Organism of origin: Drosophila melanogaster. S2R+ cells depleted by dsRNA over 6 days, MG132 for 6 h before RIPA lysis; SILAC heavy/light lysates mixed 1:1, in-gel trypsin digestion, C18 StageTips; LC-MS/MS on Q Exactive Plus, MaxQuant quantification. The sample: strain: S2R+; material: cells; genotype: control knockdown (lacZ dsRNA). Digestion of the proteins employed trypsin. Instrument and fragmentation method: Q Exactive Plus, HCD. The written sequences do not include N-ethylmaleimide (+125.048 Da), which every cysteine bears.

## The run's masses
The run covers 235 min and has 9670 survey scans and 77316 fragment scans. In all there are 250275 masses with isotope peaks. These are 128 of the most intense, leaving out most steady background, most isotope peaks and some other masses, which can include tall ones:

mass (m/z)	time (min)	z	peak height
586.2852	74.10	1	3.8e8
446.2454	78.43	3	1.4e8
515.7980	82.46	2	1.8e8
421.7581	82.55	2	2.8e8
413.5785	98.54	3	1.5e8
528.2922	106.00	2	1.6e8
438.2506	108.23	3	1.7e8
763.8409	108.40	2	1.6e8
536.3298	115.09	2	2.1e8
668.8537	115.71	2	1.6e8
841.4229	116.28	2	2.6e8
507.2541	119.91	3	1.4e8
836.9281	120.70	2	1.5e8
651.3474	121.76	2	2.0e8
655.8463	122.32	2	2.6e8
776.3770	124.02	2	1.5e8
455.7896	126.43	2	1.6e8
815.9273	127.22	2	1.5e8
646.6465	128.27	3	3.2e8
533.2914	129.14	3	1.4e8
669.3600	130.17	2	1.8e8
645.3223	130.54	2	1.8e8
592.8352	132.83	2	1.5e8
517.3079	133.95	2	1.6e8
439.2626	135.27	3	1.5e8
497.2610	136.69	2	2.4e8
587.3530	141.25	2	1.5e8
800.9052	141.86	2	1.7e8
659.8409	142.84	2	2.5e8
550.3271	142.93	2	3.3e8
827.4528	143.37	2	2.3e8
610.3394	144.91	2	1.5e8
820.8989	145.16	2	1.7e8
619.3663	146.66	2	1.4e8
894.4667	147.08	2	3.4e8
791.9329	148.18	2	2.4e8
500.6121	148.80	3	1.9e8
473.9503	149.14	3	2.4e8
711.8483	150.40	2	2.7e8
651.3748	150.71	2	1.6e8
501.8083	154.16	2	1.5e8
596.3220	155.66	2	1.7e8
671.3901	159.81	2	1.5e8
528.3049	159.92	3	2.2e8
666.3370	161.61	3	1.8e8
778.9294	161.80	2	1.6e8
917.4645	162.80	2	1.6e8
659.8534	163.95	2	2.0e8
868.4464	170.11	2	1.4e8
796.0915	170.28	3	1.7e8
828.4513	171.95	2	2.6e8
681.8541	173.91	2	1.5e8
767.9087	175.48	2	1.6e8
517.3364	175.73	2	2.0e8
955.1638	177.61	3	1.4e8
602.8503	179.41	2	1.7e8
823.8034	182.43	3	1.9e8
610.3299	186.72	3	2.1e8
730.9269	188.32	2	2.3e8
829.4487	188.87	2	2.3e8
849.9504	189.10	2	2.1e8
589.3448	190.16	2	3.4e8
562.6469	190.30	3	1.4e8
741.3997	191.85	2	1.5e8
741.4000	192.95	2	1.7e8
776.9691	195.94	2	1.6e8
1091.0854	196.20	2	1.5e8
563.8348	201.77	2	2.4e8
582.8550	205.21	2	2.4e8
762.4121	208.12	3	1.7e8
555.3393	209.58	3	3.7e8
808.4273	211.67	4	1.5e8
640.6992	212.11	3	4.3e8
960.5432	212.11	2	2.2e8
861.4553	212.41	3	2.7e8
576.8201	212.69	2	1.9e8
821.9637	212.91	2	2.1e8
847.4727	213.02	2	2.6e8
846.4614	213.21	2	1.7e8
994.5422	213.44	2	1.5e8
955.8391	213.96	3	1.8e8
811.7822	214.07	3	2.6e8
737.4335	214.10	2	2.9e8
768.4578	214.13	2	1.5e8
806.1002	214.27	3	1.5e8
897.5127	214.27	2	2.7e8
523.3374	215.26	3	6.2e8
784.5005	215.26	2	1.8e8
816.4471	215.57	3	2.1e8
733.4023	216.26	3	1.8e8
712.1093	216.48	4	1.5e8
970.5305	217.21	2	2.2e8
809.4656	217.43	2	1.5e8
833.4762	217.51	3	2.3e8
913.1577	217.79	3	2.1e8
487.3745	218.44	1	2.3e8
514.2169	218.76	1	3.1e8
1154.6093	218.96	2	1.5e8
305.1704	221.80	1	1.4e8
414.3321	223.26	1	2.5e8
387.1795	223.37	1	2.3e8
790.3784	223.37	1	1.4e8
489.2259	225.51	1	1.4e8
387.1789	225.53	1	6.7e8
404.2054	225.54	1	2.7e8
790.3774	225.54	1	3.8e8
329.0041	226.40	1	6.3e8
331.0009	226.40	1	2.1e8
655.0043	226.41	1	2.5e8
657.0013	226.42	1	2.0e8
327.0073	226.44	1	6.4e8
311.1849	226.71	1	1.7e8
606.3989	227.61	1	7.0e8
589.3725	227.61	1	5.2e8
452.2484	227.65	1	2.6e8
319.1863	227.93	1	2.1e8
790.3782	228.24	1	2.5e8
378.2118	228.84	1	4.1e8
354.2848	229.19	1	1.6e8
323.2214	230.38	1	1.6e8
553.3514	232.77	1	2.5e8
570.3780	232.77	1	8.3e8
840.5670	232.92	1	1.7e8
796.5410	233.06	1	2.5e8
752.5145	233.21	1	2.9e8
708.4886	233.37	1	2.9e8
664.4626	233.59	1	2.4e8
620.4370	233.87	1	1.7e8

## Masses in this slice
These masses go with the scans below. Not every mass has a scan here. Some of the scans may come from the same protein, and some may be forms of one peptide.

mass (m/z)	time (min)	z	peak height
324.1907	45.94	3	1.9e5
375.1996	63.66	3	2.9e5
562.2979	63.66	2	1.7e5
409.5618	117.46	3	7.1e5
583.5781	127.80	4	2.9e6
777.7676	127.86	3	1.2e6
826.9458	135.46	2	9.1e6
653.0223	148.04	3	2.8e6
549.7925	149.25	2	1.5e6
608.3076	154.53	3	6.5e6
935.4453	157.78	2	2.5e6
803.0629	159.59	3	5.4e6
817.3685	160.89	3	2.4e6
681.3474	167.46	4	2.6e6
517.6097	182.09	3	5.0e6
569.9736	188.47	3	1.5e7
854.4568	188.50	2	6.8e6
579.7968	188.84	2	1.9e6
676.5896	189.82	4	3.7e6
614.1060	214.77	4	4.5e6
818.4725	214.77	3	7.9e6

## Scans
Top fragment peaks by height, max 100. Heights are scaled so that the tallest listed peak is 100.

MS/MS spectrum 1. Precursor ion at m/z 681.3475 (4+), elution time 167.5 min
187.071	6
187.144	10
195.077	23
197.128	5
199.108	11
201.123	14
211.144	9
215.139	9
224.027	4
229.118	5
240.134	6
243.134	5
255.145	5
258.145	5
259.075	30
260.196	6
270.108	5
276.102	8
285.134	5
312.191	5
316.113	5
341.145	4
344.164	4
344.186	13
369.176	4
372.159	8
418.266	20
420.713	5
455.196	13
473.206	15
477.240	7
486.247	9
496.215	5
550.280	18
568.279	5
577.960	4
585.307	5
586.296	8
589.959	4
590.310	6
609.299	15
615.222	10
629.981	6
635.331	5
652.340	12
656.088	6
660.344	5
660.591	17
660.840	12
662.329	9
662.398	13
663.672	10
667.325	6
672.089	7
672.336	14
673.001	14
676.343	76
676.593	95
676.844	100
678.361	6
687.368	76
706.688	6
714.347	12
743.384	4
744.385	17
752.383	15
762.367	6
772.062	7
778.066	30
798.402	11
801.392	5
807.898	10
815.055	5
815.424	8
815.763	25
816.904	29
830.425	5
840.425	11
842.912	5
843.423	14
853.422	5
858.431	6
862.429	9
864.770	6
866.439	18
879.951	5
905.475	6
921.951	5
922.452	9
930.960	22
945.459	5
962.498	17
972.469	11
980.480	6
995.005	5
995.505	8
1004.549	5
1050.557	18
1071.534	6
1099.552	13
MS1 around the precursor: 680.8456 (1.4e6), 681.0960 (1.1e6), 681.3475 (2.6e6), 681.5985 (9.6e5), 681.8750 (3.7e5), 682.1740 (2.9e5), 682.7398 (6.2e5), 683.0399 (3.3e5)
Assignments: 187.071 (int. DA) | 187.144 (int. LT-CO) | 197.128 (int. LT-H2O) | 201.123 (y4-NH3++) | 215.139 (int. LT) | 229.118 (int. EV) | 243.134 (int. LE) | 258.145 (y5-H2O++) | 259.075 (b2-NH3+) | 260.196 (y2+) | 270.108 (int. PGD) | 276.102 (b2+) | 285.134 (int. HF) | 341.145 (int. PGDA) | 344.186 (y7++) | 372.159 (b3-NH3+) | 418.266 (y4+) | 473.206 (b4-NH3+) | 486.247 (b8-H2O++) | 550.280 (y10++) | 577.960 (y15+++) | 585.307 (b5-H2O+) | 586.296 (b5-NH3+) | 590.310 (y6+) | 663.672 (y17+++) | 676.343 (prec-H2O++++) | 676.593 (prec-NH3++++) | 676.844 (prec-NH3++++ iso1) | 687.368 (y7+) | 706.688 (y18+++) | 714.347 (b6-H2O+) | 743.384 (y13-H2O++) | 744.385 (y19+++) | 752.383 (y13++) | 778.066 (y20+++) | 798.402 (y8-NH3+) | 807.898 (y14-H2O++) | 815.424 (y8+) | 815.763 (y21+++) | 816.904 (y14++) | 843.423 (b7-NH3+) | 864.770 (y22+++) | 866.439 (y15++) | 879.951 (b14++) | 921.951 (y16-H2O++) | 922.452 (y16-NH3++) | 930.960 (y16++) | 945.459 (y9-NH3+) | 962.498 (y9+) | 972.469 (b8-NH3+) | 995.005 (y17++) | 995.505 (y17++ iso1) | 1071.534 (b9-NH3+) | 1099.552 (y10+)
Best match: QM(ox)LTLEKEVEEFKHFQPGDASIK via the M+2 peak
Confidence in the match: confident
Source protein: Dynamin (shi, P27619)

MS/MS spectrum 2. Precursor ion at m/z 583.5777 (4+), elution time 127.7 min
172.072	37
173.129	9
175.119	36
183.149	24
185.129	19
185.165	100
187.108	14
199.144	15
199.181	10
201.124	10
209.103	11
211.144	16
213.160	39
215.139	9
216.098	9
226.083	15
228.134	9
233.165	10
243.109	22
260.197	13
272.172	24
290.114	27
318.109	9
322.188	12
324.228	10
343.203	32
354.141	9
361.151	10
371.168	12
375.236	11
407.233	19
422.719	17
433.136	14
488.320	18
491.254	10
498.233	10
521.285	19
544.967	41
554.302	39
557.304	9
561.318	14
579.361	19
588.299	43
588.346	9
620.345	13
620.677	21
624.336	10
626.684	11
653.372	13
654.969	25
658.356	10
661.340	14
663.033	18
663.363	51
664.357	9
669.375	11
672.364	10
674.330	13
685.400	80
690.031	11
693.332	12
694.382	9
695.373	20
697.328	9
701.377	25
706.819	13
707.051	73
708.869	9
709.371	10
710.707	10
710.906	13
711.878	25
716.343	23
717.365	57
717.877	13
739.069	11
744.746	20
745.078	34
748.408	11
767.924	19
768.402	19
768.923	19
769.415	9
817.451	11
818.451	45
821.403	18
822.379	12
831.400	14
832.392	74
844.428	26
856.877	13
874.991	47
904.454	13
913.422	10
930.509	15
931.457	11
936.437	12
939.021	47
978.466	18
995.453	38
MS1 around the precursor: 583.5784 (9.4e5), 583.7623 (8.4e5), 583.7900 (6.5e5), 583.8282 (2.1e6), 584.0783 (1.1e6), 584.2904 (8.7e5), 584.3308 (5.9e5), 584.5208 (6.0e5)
Assignments: 185.165 (a2+) | 213.160 (b2+) | 343.203 (y6++) | 371.168 (int. NQQ) | 588.346 (y5+) | 685.400 (y6+) | 707.051 (y18+++) | 710.906 (y12++) | 744.746 (y19+++) | 745.078 (y19+++ iso1) | 767.924 (y13++) | 818.451 (y14++) | 874.991 (y15++) | 930.509 (y16-NH3++) | 939.021 (y16++)
Best match: VLNQQLTNHIRDTLPGLRDK
Confidence in the match: fairly confident
Source protein: Dynamin (shi, P27619)

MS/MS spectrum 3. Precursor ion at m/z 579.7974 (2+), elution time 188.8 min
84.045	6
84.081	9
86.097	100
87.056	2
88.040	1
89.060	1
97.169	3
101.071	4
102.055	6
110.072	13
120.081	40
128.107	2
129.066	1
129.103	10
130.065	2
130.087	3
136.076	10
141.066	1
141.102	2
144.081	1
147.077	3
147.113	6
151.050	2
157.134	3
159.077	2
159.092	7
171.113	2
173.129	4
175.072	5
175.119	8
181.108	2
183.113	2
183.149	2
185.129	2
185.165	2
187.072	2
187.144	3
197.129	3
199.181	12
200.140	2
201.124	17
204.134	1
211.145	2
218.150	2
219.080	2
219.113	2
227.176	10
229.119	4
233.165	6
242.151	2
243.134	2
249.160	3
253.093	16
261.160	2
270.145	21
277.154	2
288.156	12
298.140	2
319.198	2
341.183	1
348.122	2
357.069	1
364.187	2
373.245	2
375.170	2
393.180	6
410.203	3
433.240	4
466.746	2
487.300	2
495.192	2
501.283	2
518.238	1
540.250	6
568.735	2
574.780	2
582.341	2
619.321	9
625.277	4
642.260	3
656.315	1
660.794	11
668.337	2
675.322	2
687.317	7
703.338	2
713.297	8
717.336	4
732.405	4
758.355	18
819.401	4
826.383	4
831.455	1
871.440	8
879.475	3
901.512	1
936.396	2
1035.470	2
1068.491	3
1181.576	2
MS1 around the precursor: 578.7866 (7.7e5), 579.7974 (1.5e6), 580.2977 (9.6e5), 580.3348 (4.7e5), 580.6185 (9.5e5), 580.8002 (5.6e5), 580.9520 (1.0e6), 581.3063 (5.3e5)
Assignments: no assignments
Best match: unassigned

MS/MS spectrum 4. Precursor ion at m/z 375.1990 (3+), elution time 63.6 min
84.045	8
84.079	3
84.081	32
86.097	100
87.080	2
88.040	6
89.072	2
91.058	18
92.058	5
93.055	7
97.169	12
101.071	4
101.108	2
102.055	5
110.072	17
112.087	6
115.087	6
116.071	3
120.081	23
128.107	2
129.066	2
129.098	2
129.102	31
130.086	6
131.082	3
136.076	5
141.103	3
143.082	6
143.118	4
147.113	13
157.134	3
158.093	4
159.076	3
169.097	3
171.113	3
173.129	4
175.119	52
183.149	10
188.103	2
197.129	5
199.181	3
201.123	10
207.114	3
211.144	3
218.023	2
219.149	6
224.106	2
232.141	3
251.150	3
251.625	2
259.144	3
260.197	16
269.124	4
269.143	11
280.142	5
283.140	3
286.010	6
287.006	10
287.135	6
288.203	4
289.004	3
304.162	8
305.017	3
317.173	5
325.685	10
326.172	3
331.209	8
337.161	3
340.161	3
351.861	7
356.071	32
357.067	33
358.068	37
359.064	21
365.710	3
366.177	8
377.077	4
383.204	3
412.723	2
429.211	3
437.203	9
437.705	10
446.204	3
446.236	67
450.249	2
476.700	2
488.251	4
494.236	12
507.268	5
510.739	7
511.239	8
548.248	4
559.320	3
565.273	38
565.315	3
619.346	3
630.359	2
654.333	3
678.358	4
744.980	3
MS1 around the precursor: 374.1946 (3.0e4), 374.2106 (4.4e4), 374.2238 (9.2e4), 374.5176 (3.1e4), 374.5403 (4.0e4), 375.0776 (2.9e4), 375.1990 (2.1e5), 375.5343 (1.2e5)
Assignments: 84.045 (imm(E-H2O)) | 86.097 (imm(L/I)) | 88.040 (a1+) | 101.071 (imm(Q)) | 102.055 (imm(E)) | 110.072 (imm(H)) | 112.087 (imm(R-NH3)) | 158.093 (y1-NH3+) | 175.119 (y1+) | 188.103 (y3++) | 201.123 (a2+) | 283.140 (b5++) | 287.135 (y2-NH3+) | 304.162 (y2+) | 337.161 (int. HQA) | 366.177 (b3+) | 429.211 (y4-NH3+) | 446.236 (y4+) | 450.249 (int. IHQA) | 494.236 (b4+) | 548.248 (b5-NH3+) | 559.320 (y5+) | 565.273 (b5+) | 630.359 (y6+) | 678.358 (b6+)
Best match: DIHQALAAER
Confidence in the match: confident
Source protein: Dynamin (shi, P27619)

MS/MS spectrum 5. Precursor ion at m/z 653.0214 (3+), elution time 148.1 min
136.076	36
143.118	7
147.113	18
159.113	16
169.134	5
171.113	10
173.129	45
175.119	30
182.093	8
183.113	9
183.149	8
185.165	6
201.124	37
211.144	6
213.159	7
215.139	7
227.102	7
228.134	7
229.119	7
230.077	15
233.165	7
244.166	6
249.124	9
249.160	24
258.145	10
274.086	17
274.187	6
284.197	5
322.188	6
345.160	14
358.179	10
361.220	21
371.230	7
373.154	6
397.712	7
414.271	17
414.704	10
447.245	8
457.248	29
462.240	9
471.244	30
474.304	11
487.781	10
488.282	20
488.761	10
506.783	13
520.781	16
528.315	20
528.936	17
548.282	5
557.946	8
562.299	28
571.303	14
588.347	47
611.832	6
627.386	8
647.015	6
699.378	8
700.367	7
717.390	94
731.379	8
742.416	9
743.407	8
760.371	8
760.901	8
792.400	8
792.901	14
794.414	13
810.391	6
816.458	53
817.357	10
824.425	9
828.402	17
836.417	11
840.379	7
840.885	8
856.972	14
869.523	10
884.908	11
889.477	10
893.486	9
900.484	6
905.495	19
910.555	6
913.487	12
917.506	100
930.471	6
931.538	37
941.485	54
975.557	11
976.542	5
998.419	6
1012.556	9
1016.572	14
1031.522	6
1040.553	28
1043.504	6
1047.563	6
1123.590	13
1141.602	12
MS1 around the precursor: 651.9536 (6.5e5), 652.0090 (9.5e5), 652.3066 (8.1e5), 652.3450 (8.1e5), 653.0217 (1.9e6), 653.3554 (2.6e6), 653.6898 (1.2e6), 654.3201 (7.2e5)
Assignments: 173.129 (int. SL-CO) | 175.119 (y1+) | 183.113 (int. SL-H2O) | 185.165 (int. LV-CO) | 201.124 (int. SL) | 213.159 (int. LV) | 227.102 (int. PE) | 228.134 (int. NL) | 229.119 (int. VE) | 274.187 (y2+) | 361.220 (y3+) | 414.704 (b7++) | 462.240 (b8-H2O++) | 471.244 (b8++) | 474.304 (y4+) | 520.781 (b9++) | 562.299 (b10-H2O++) | 571.303 (b10++) | 588.347 (y5+) | 611.832 (b11-H2O++) | 647.015 (prec-H2O+++) | 699.378 (y6-H2O+) | 700.367 (y6-NH3+) | 717.390 (y6+) | 810.391 (b7-H2O+) | 816.458 (y7+) | 828.402 (b7+) | 856.972 (y15++) | 900.484 (y8-NH3+) | 905.495 (y16++) | 913.487 (a8+) | 917.506 (y8+) | 941.485 (b8+) | 1012.556 (a9+) | 1016.572 (y9+) | 1040.553 (b9+) | 1123.590 (b10-H2O+) | 1141.602 (b10+)
Best match: FPNRPESLVTVENLSVR
Confidence in the match: confident
Source protein: Phospholipase (Pld, B7YZT5)

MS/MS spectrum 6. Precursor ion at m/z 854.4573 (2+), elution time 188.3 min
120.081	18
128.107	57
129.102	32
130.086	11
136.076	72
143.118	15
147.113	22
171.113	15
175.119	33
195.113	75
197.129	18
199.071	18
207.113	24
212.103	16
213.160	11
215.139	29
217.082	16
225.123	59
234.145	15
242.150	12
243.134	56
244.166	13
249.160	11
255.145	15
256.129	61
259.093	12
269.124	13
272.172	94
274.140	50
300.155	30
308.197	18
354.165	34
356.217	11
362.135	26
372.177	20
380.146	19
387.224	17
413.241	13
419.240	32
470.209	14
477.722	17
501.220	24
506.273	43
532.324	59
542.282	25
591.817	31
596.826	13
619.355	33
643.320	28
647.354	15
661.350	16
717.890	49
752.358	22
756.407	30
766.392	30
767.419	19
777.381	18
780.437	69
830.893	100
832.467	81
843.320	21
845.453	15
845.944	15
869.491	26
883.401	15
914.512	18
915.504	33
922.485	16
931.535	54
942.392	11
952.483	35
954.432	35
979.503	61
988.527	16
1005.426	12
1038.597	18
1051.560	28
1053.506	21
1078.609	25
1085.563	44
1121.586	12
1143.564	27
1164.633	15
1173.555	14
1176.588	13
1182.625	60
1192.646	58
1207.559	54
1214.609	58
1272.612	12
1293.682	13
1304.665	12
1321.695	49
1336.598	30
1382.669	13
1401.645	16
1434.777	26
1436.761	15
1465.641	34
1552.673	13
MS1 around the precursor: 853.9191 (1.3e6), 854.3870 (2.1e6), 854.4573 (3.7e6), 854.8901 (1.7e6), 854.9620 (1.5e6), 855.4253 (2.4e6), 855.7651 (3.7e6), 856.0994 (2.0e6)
Assignments: 120.081 (imm(F)) | 175.119 (y1+) | 255.145 (y2-NH3+) | 256.129 (b3-H2O+) | 272.172 (y2+) | 274.140 (b3+) | 387.224 (b4+) | 532.324 (y4+) | 596.826 (y10++) | 647.354 (y5+) | 661.350 (y11++) | 717.890 (y12++) | 767.419 (y13++) | 777.381 (b7+) | 832.467 (y7+) | 845.453 (prec-H2O++) | 845.944 (prec-NH3++) | 914.512 (y8-NH3+) | 931.535 (y8+) | 1078.609 (y9+) | 1176.588 (b11+) | 1192.646 (y10+) | 1304.665 (y11-NH3+) | 1321.695 (y11+) | 1434.777 (y12+)
Best match: SSVLENFVGKDFLPR
Confidence in the match: confident
Source protein: Dynamin (shi, P27619)

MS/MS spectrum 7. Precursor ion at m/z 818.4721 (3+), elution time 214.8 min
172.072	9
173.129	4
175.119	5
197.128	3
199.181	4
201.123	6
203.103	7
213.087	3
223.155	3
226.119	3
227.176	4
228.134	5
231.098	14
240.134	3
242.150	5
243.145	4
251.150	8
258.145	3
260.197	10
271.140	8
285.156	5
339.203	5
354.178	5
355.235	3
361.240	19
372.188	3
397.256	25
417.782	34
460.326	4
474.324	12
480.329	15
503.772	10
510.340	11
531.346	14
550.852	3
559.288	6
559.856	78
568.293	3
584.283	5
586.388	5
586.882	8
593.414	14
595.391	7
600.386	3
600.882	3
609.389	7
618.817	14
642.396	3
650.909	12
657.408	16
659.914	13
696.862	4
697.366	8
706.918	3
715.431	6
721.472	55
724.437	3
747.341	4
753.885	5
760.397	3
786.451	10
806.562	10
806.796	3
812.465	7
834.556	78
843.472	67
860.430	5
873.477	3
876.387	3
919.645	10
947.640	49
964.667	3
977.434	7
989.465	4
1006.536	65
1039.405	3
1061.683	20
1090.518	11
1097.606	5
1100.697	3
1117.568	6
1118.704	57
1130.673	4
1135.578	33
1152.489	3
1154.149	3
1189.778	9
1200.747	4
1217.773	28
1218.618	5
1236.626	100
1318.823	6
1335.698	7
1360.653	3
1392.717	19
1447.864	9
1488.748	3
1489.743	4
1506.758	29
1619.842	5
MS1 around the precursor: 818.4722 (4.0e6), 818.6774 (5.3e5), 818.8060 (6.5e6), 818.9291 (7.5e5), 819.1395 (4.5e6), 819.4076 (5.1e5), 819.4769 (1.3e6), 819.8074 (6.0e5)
Assignments: 172.072 (int. NG) | 173.129 (int. VT-CO) | 175.119 (b3-H2O++) | 199.181 (int. LI-CO) | 201.123 (int. VT) | 203.103 (int. TE-CO) | 213.087 (int. TE-H2O) | 223.155 (int. LH-CO) | 227.176 (int. LI) | 228.134 (int. IN) | 231.098 (int. TE) | 240.134 (int. GVT-H2O) | 242.150 (int. LQ) | 251.150 (int. LH) | 258.145 (int. GVT) | 260.197 (y2+) | 271.140 (int. NGV) | 285.156 (int. ING) | 355.235 (int. ILQ) | 361.240 (b6++) | 372.188 (int. NGVT) | 397.256 (y3+) | 417.782 (b7++) | 474.324 (b8++) | 480.329 (b4+) | 503.772 (y8++) | 510.340 (y4+) | 531.346 (b9++) | 550.852 (b10-H2O++) | 559.288 (y9-H2O++) | 559.856 (b10++) | 568.293 (y9++) | 593.414 (b5+) | 600.386 (b11-H2O++) | 600.882 (b11-NH3++) | 609.389 (b11++) | 618.817 (y10++) | 650.909 (b12-H2O++) | 657.408 (y5+) | 659.914 (b12++) | 696.862 (y12++) | 715.431 (b13-H2O++) | 721.472 (b6+) | 724.437 (b13++) | 753.885 (y13++) | 786.451 (y6+) | 806.562 (a7+) | 812.465 (prec-H2O+++) | 834.556 (b7+) | 843.472 (y7+) | 919.645 (a8+) | 947.640 (b8+) | 1006.536 (y8+) | 1061.683 (b9+) | 1097.606 (b19++) | 1100.697 (b10-H2O+) | 1117.568 (y9-H2O+) | 1118.704 (b10+) | 1135.578 (y9+) | 1154.149 (b20++) | 1189.778 (a11+) | 1200.747 (b11-NH3+) | 1217.773 (b11+) | 1218.618 (y10-H2O+) | 1236.626 (y10+) | 1318.823 (b12+) | 1335.698 (y11+) | 1392.717 (y12+) | 1447.864 (b13+) | 1488.748 (y13-H2O+) | 1489.743 (y13-NH3+) | 1506.758 (y13+) | 1619.842 (y14+)
Best match: RPLILQLINGVTEYGEFLHIK
Confidence in the match: confident
Source protein: Dynamin (shi, P27619)

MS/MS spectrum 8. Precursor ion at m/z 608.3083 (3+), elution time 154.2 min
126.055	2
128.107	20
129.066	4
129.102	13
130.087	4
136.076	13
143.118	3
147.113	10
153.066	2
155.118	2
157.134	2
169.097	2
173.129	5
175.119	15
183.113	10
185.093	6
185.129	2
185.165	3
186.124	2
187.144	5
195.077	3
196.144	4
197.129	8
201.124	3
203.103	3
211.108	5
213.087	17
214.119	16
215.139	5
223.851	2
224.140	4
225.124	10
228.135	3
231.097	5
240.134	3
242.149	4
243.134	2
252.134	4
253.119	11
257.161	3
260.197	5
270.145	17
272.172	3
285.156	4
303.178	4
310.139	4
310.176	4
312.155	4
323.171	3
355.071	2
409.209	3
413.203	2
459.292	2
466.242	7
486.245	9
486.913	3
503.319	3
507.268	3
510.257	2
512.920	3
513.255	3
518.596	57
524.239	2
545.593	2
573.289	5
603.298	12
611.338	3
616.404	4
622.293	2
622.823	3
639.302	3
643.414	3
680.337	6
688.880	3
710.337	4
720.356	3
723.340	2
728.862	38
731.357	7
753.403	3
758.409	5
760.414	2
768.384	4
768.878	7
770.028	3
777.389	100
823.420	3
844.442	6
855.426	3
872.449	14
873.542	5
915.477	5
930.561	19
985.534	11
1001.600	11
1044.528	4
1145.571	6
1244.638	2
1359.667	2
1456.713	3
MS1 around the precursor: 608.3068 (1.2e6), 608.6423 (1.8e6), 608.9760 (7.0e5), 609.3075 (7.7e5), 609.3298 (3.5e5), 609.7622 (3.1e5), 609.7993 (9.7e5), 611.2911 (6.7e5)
Assignments: no assignments
Best match: unassigned

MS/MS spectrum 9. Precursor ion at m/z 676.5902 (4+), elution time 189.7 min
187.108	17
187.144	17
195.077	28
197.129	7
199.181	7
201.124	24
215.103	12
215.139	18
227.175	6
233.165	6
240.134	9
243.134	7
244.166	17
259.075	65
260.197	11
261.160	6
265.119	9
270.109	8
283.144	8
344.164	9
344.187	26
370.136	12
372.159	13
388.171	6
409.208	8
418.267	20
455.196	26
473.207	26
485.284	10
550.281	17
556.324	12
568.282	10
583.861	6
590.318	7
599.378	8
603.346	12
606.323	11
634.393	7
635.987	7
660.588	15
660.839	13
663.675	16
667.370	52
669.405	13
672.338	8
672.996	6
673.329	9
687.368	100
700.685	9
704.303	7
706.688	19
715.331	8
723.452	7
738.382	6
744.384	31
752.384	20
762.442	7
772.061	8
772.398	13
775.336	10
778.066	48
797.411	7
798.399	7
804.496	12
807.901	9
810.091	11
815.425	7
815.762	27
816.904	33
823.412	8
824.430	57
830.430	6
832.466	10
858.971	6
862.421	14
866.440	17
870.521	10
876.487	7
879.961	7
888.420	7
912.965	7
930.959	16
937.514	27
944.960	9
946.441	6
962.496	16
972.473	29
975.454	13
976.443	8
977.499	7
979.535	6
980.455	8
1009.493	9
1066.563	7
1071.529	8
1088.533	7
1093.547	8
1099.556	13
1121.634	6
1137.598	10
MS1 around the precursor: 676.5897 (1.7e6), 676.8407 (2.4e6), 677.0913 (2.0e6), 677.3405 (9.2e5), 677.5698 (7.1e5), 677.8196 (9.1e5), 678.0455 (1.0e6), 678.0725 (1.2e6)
Assignments: 187.144 (int. LT-CO) | 195.077 (b2-CH4SO+) | 197.129 (int. LT-H2O) | 201.124 (y4-NH3++) | 215.139 (int. LT) | 243.134 (int. LE) | 259.075 (b2+) | 260.197 (y2+) | 270.109 (int. PGD) | 344.164 (a3+) | 344.187 (y7++) | 372.159 (b3+) | 409.208 (b4-CH4SO+) | 418.267 (y4+) | 455.196 (b4-H2O+) | 473.207 (b4+) | 550.281 (y10++) | 568.282 (b5-H2O+) | 590.318 (y6+) | 660.588 (prec-CH4SO++++) | 660.839 (prec-CH4SO++++ iso1) | 663.675 (y17+++) | 672.338 (prec-NH3++++) | 672.996 (b16+++) | 673.329 (b16+++ iso1) | 687.368 (y7+) | 706.688 (y18+++) | 715.331 (b6+) | 744.384 (y19+++) | 752.384 (y13++) | 778.066 (y20+++) | 797.411 (y8-H2O+) | 798.399 (y8-NH3+) | 807.901 (y14-H2O++) | 815.425 (y8+) | 815.762 (y21+++) | 816.904 (y14++) | 862.421 (b14-H2O++) | 866.440 (y15++) | 930.959 (y16++) | 944.960 (b15++) | 962.496 (y9+) | 972.473 (b8+) | 1099.556 (y10+)
Best match: (pyro)-QM(ox)LTLEKEVEEFKHFQPGDASIK
Confidence in the match: confident
Source protein: Dynamin (shi, P27619)

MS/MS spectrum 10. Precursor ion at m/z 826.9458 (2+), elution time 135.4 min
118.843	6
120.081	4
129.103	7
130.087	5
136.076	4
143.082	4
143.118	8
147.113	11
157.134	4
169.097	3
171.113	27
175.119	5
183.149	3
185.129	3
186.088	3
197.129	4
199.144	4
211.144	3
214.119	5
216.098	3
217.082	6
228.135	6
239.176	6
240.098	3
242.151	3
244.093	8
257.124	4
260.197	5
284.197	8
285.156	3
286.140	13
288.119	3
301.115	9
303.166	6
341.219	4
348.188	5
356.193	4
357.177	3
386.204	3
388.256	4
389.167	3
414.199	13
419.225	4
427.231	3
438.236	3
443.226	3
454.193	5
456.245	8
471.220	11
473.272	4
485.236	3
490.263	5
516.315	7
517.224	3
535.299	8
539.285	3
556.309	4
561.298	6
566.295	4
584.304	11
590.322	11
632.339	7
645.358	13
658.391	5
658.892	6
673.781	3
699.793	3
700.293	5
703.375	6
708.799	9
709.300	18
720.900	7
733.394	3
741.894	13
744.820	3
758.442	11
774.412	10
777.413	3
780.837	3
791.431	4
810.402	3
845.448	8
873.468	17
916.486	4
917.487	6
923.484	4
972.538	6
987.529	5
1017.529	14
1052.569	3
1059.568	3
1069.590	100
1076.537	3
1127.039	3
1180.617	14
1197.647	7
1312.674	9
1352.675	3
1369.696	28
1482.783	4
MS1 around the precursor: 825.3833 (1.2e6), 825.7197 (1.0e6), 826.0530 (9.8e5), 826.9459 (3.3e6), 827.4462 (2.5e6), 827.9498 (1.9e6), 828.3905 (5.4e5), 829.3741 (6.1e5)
Assignments: 129.103 (y1-H2O+) | 130.087 (y1-NH3+) | 143.118 (a2+) | 147.113 (y1+) | 157.134 (int. AI-CO) | 171.113 (b2+) | 185.129 (int. AI) | 197.129 (int. PV) | 216.098 (int. DQ-CO) | 242.151 (int. QI) | 244.093 (int. DQ) | 257.124 (int. QQ) | 260.197 (y2+) | 284.197 (b3+) | 286.140 (int. IGD) | 301.115 (int. GDQ) | 341.219 (b4+) | 357.177 (int. AIGD) | 388.256 (y3+) | 414.199 (int. IGDQ) | 438.236 (b5-H2O+) | 456.245 (b5+) | 516.315 (y4+) | 535.299 (y9++) | 556.309 (a6+) | 566.295 (b6-H2O+) | 584.304 (b6+) | 590.322 (y10-H2O++) | 645.358 (y5+) | 741.894 (y13++) | 758.442 (y6+) | 777.413 (y14++) | 873.468 (y7+) | 972.538 (y8+) | 1052.569 (y9-NH3+) | 1069.590 (y9+) | 1180.617 (y10-NH3+) | 1197.647 (y10+) | 1312.674 (y11+) | 1352.675 (y12-NH3+) | 1369.696 (y12+) | 1482.783 (y13+)
Best match: VAIGDQPVDIEQQIK
Confidence in the match: confident
Source protein: Dynamin (shi, P27619)

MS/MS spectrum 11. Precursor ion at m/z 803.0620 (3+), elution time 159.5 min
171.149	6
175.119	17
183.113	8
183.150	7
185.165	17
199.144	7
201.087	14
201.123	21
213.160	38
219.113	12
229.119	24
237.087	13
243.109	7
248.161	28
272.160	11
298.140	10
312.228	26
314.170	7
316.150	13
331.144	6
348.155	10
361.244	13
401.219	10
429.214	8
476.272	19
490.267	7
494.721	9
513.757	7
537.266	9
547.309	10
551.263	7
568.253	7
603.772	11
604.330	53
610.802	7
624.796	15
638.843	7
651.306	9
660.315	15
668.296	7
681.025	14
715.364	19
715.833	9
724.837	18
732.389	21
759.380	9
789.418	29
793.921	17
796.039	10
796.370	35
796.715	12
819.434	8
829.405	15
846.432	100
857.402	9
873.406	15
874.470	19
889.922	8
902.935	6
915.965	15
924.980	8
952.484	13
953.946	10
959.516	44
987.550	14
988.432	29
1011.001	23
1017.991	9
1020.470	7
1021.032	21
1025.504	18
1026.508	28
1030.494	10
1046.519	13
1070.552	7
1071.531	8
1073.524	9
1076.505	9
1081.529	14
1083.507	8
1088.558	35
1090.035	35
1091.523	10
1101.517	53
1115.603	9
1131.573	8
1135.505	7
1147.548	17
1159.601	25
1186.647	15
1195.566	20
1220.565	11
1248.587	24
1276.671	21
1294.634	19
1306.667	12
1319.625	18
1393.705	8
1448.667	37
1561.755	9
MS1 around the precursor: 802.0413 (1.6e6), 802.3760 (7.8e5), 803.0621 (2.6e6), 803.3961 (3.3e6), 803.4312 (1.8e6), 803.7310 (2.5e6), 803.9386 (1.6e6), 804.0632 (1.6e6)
Assignments: 201.123 (a2+) | 229.119 (b2+) | 248.161 (y2+) | 272.160 (int. SAL) | 298.140 (b3-H2O+) | 316.150 (b3+) | 361.244 (y3+) | 476.272 (y4+) | 494.721 (b10++) | 547.309 (y5+) | 551.263 (b11++) | 604.330 (y6+) | 624.796 (b12++) | 651.306 (b13-H2O++) | 660.315 (b13++) | 715.364 (y7-NH3+) | 715.833 (b14-NH3++) | 732.389 (y7+) | 829.405 (y8-NH3+) | 846.432 (y8+) | 915.965 (y17-NH3++) | 959.516 (y9+) | 988.432 (b10+) | 1070.552 (y10-NH3+) | 1073.524 (a11+) | 1083.507 (b11-H2O+) | 1101.517 (b11+) | 1248.587 (b12+) | 1319.625 (b13+)
Best match: LDSAGDDRSALFAQINQGADITK via the M+1 peak
Confidence in the match: fairly confident
Source protein: Adenylyl cyclase-associated protein (capt, Q9VPX6)

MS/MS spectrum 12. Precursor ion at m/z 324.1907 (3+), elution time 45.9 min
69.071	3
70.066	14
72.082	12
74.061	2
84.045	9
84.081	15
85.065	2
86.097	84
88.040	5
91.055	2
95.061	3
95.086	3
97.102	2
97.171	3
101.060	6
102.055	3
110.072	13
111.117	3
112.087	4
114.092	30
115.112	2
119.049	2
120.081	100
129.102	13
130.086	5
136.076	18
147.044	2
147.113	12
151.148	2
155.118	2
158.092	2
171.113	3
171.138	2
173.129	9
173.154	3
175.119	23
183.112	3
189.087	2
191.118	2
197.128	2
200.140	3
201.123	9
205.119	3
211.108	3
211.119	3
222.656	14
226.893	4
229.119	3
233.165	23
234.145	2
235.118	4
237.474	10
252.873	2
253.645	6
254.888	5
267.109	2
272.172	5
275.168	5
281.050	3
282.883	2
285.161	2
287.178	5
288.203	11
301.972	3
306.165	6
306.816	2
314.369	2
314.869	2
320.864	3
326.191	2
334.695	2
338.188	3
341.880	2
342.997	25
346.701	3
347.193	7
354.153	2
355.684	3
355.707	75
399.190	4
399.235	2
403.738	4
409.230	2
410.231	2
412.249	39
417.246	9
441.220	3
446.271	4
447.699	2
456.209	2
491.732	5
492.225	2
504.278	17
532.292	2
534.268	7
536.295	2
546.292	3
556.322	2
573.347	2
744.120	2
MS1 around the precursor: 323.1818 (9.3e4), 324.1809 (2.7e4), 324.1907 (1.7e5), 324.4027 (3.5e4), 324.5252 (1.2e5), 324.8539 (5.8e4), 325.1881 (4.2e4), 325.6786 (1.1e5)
Assignments: 84.045 (imm(E-H2O)) | 86.097 (imm(L/I)) | 102.055 (imm(E)) | 110.072 (imm(H)) | 112.087 (imm(R-NH3)) | 120.081 (imm(F)) | 158.092 (y1-NH3+) | 175.119 (y1+) | 222.656 (y3++) | 233.165 (a2+) | 237.474 (y5+++) | 267.109 (int. HE) | 275.168 (y6+++) | 287.178 (y4++) | 346.701 (y5-H2O++) | 347.193 (y5-NH3++) | 355.707 (y5++) | 399.235 (int. ELR) | 403.738 (y6-NH3++) | 412.249 (y6++) | 536.295 (int. HELR) | 556.322 (y4-NH3+) | 573.347 (y4+)
Best match: FLHELRR
Confidence in the match: leaning
Runners-up: IFHERLR (doubtful)
More than one peptide fits the precursor and some of the fragments.

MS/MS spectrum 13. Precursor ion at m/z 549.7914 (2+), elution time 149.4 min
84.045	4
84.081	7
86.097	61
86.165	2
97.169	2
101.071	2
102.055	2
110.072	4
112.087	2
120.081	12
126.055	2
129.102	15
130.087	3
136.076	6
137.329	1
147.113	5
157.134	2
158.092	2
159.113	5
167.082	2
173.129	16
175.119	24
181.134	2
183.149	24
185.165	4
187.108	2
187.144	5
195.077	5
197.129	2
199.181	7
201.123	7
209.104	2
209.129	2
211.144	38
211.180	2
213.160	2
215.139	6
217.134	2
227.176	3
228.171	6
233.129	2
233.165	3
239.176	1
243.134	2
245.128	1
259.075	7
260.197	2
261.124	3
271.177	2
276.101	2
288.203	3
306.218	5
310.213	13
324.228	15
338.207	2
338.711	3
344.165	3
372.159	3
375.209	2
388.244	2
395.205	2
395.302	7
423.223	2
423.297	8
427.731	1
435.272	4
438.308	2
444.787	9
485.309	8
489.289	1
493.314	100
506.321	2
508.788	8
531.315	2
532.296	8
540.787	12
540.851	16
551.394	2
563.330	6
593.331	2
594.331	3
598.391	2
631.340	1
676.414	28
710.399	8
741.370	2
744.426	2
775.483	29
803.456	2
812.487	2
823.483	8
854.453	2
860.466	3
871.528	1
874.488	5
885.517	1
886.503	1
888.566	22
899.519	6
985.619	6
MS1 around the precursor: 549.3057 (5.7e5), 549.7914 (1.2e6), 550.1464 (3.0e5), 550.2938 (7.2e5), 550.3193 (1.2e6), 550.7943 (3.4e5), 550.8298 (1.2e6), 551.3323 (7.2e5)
Assignments: 84.045 (imm(Q-NH3)) | 86.097 (imm(L/I)) | 101.071 (a1+) | 112.087 (imm(R-NH3)) | 120.081 (imm(F)) | 158.092 (y1-NH3+) | 175.119 (y1+) | 259.075 (b2-NH3+) | 271.177 (y2-NH3+) | 276.101 (b2+) | 288.203 (y2+) | 372.159 (b3-NH3+) | 435.272 (y3+) | 540.787 (prec-H2O++) | 563.330 (y4+) | 710.399 (y5+) | 823.483 (y6+) | 860.466 (b7-CH4SO+)
Best match: QM(ox)IFQFIR
Confidence in the match: confident
Source protein: Dynamin (shi, P27619)
Likely co-fragmented peptide: SLSDVIPQLK (2+), giving 147.113 (y1+) | 201.123 (b2+) | 260.197 (y2+) | 485.309 (y4+) | 598.391 (y5+) | 812.487 (y7+) | 899.519 (y8+)

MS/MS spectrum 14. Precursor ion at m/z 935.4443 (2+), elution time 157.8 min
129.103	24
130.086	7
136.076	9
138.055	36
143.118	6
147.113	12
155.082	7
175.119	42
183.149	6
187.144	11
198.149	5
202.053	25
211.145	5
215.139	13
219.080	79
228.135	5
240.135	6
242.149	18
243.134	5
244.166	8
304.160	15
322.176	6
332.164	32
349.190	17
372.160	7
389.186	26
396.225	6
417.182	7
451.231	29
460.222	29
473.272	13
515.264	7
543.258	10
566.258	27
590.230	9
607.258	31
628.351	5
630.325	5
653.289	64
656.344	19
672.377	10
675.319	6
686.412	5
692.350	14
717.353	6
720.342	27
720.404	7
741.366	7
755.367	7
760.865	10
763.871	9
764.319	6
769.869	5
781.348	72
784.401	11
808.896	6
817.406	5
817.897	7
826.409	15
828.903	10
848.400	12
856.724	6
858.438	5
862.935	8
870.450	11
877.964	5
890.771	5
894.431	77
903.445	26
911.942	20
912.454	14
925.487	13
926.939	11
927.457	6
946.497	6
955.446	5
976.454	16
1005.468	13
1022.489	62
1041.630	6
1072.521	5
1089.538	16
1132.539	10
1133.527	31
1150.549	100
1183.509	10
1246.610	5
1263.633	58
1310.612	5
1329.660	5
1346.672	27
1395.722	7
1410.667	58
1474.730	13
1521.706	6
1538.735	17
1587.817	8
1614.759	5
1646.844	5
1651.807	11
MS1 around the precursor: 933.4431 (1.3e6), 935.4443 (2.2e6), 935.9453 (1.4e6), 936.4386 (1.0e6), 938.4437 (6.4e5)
Assignments: 155.082 (b2-CH4SO+) | 175.119 (y1+) | 219.080 (b2+) | 242.149 (int. LQ) | 304.160 (y2+) | 332.164 (b3+) | 389.186 (int. M(ox)LQ) | 396.225 (b4-CH4SO+) | 451.231 (y3+) | 460.222 (b4+) | 543.258 (b5-CH4SO+) | 566.258 (y4+) | 590.230 (b5-NH3+) | 607.258 (b5+) | 653.289 (y5+) | 656.344 (b6-CH4SO+) | 692.350 (a6+) | 720.342 (b6+) | 760.865 (y12-H2O++) | 764.319 (y6-NH3+) | 769.869 (y12++) | 781.348 (y6+) | 784.401 (b7-CH4SO+) | 817.406 (y13-H2O++) | 817.897 (y13-NH3++) | 826.409 (y13++) | 848.400 (b7+) | 894.431 (y7+) | 903.445 (prec-CH4SO++) | 926.939 (prec-NH3++) | 976.454 (b8+) | 1005.468 (y8-NH3+) | 1022.489 (y8+) | 1072.521 (b9-NH3+) | 1089.538 (b9+) | 1132.539 (y9-H2O+) | 1133.527 (y9-NH3+) | 1150.549 (y9+) | 1246.610 (y10-NH3+) | 1263.633 (y10+) | 1346.672 (y11-CH4SO+) | 1410.667 (y11+) | 1474.730 (y12-CH4SO+) | 1521.706 (y12-NH3+) | 1538.735 (y12+) | 1587.817 (y13-CH4SO+) | 1651.807 (y13+)
Best match: AM(ox)LQM(ox)IQQLQSDFER
Confidence in the match: confident
Source protein: Dynamin (shi, P27619)

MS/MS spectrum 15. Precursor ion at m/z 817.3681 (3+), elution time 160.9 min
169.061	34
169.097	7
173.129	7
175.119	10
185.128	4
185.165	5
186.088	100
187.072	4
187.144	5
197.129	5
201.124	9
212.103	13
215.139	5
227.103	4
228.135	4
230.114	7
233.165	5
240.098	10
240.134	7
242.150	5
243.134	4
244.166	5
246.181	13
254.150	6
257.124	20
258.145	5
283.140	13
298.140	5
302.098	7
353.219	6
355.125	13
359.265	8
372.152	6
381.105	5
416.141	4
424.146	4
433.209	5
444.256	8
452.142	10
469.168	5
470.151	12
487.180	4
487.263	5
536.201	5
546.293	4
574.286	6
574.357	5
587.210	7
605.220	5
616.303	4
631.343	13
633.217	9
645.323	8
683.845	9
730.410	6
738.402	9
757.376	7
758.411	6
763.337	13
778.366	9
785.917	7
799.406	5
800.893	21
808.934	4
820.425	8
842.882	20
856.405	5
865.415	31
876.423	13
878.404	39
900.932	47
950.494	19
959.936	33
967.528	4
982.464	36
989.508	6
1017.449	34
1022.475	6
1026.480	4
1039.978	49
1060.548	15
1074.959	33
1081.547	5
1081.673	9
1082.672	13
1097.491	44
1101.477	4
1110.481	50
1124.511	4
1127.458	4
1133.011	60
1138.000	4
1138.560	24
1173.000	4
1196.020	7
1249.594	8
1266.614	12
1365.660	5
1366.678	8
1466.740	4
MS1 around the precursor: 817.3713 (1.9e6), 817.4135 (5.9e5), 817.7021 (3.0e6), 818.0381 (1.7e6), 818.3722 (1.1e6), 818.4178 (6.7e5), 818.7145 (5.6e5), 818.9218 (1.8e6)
Assignments: no assignments
Best match: none found

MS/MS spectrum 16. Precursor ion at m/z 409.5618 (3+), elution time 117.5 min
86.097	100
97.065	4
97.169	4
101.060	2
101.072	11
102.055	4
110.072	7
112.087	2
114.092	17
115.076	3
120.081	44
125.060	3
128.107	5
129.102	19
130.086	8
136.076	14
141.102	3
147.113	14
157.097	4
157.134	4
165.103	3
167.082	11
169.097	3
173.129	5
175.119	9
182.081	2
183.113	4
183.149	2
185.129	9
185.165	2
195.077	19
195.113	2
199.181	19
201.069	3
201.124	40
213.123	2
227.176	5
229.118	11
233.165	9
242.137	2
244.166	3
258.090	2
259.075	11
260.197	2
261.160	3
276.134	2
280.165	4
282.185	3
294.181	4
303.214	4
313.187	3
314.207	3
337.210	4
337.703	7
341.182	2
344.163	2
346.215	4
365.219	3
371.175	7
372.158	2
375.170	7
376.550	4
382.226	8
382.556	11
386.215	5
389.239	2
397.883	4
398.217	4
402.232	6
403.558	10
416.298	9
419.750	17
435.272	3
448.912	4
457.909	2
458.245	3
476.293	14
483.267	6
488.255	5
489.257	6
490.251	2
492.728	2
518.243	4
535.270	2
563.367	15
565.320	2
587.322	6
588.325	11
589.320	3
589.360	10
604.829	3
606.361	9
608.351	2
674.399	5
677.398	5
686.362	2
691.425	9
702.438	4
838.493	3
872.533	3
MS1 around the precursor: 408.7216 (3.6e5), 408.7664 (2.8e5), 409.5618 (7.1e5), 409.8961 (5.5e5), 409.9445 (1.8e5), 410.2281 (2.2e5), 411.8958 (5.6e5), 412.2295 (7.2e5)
Relative to scan 13, the neutral mass is about 128.10 Da heavier. Shifted by that mass: scan 13's y1+ to 303.214 (y2+ here), y2+ to 416.298 (y3+ here), y3+ to 563.367 (y4+ here), y4+ to 691.425 (y5+ here), y5+ to 838.493 (y6+ here).
Assignments: 86.097 (imm(L/I)) | 101.072 (a1+) | 112.087 (imm(R-NH3)) | 120.081 (imm(F)) | 129.102 (y1-H2O+) | 130.086 (y1-NH3+) | 147.113 (y1+) | 233.165 (int. IF-CO) | 258.090 (b2-H2O+) | 259.075 (b2-NH3+) | 261.160 (int. IF) | 276.134 (int. FQ) | 282.185 (y4++) | 303.214 (y2+) | 337.703 (y5-NH3++) | 346.215 (y5++) | 371.175 (b3-H2O+) | 372.158 (b3-NH3+) | 403.558 (prec-H2O+++) | 416.298 (y3+) | 419.750 (y6++) | 476.293 (y7++) | 518.243 (b4-H2O+) | 563.367 (y4+) | 674.399 (y5-NH3+) | 691.425 (y5+) | 838.493 (y6+)
Best match: QM(ox)IFQFIRK
Confidence in the match: confident
Source protein: Dynamin (shi, P27619)

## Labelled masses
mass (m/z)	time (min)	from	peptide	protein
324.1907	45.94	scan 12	FLHELRR (uncertain)	-
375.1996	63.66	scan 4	DIHQALAAER	shi
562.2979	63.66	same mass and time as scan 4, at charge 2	DIHQALAAER	shi
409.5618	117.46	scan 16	QM(ox)IFQFIRK	shi
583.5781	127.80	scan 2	VLNQQLTNHIRDTLPGLRDK	shi
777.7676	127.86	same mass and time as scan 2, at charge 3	VLNQQLTNHIRDTLPGLRDK	shi
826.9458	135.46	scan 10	VAIGDQPVDIEQQIK	shi
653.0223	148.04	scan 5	FPNRPESLVTVENLSVR	Pld
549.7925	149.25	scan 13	QM(ox)IFQFIR	shi
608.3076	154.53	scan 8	unknown	-
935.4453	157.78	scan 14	AM(ox)LQM(ox)IQQLQSDFER	shi
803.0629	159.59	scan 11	LDSAGDDRSALFAQINQGADITK via the M+1 peak	capt
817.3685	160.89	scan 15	unknown	-
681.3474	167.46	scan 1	QM(ox)LTLEKEVEEFKHFQPGDASIK via the M+2 peak	shi
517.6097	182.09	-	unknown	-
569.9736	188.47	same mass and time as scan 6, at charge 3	SSVLENFVGKDFLPR	shi
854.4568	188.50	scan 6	SSVLENFVGKDFLPR	shi
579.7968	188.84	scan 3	unknown	-
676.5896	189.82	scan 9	(pyro)-QM(ox)LTLEKEVEEFKHFQPGDASIK	shi
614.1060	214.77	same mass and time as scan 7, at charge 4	RPLILQLINGVTEYGEFLHIK	shi
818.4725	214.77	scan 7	RPLILQLINGVTEYGEFLHIK	shi

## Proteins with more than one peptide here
- Scans 1, 2, 4, 6, 7, 9, 10, 13, 14 and 16: 9 peptides of Dynamin (shi, P27619). These scans cover residues 40-54, 62-82, 138-161, 242-251, 275-294, 298-320 and 323-337 of its 877 residues.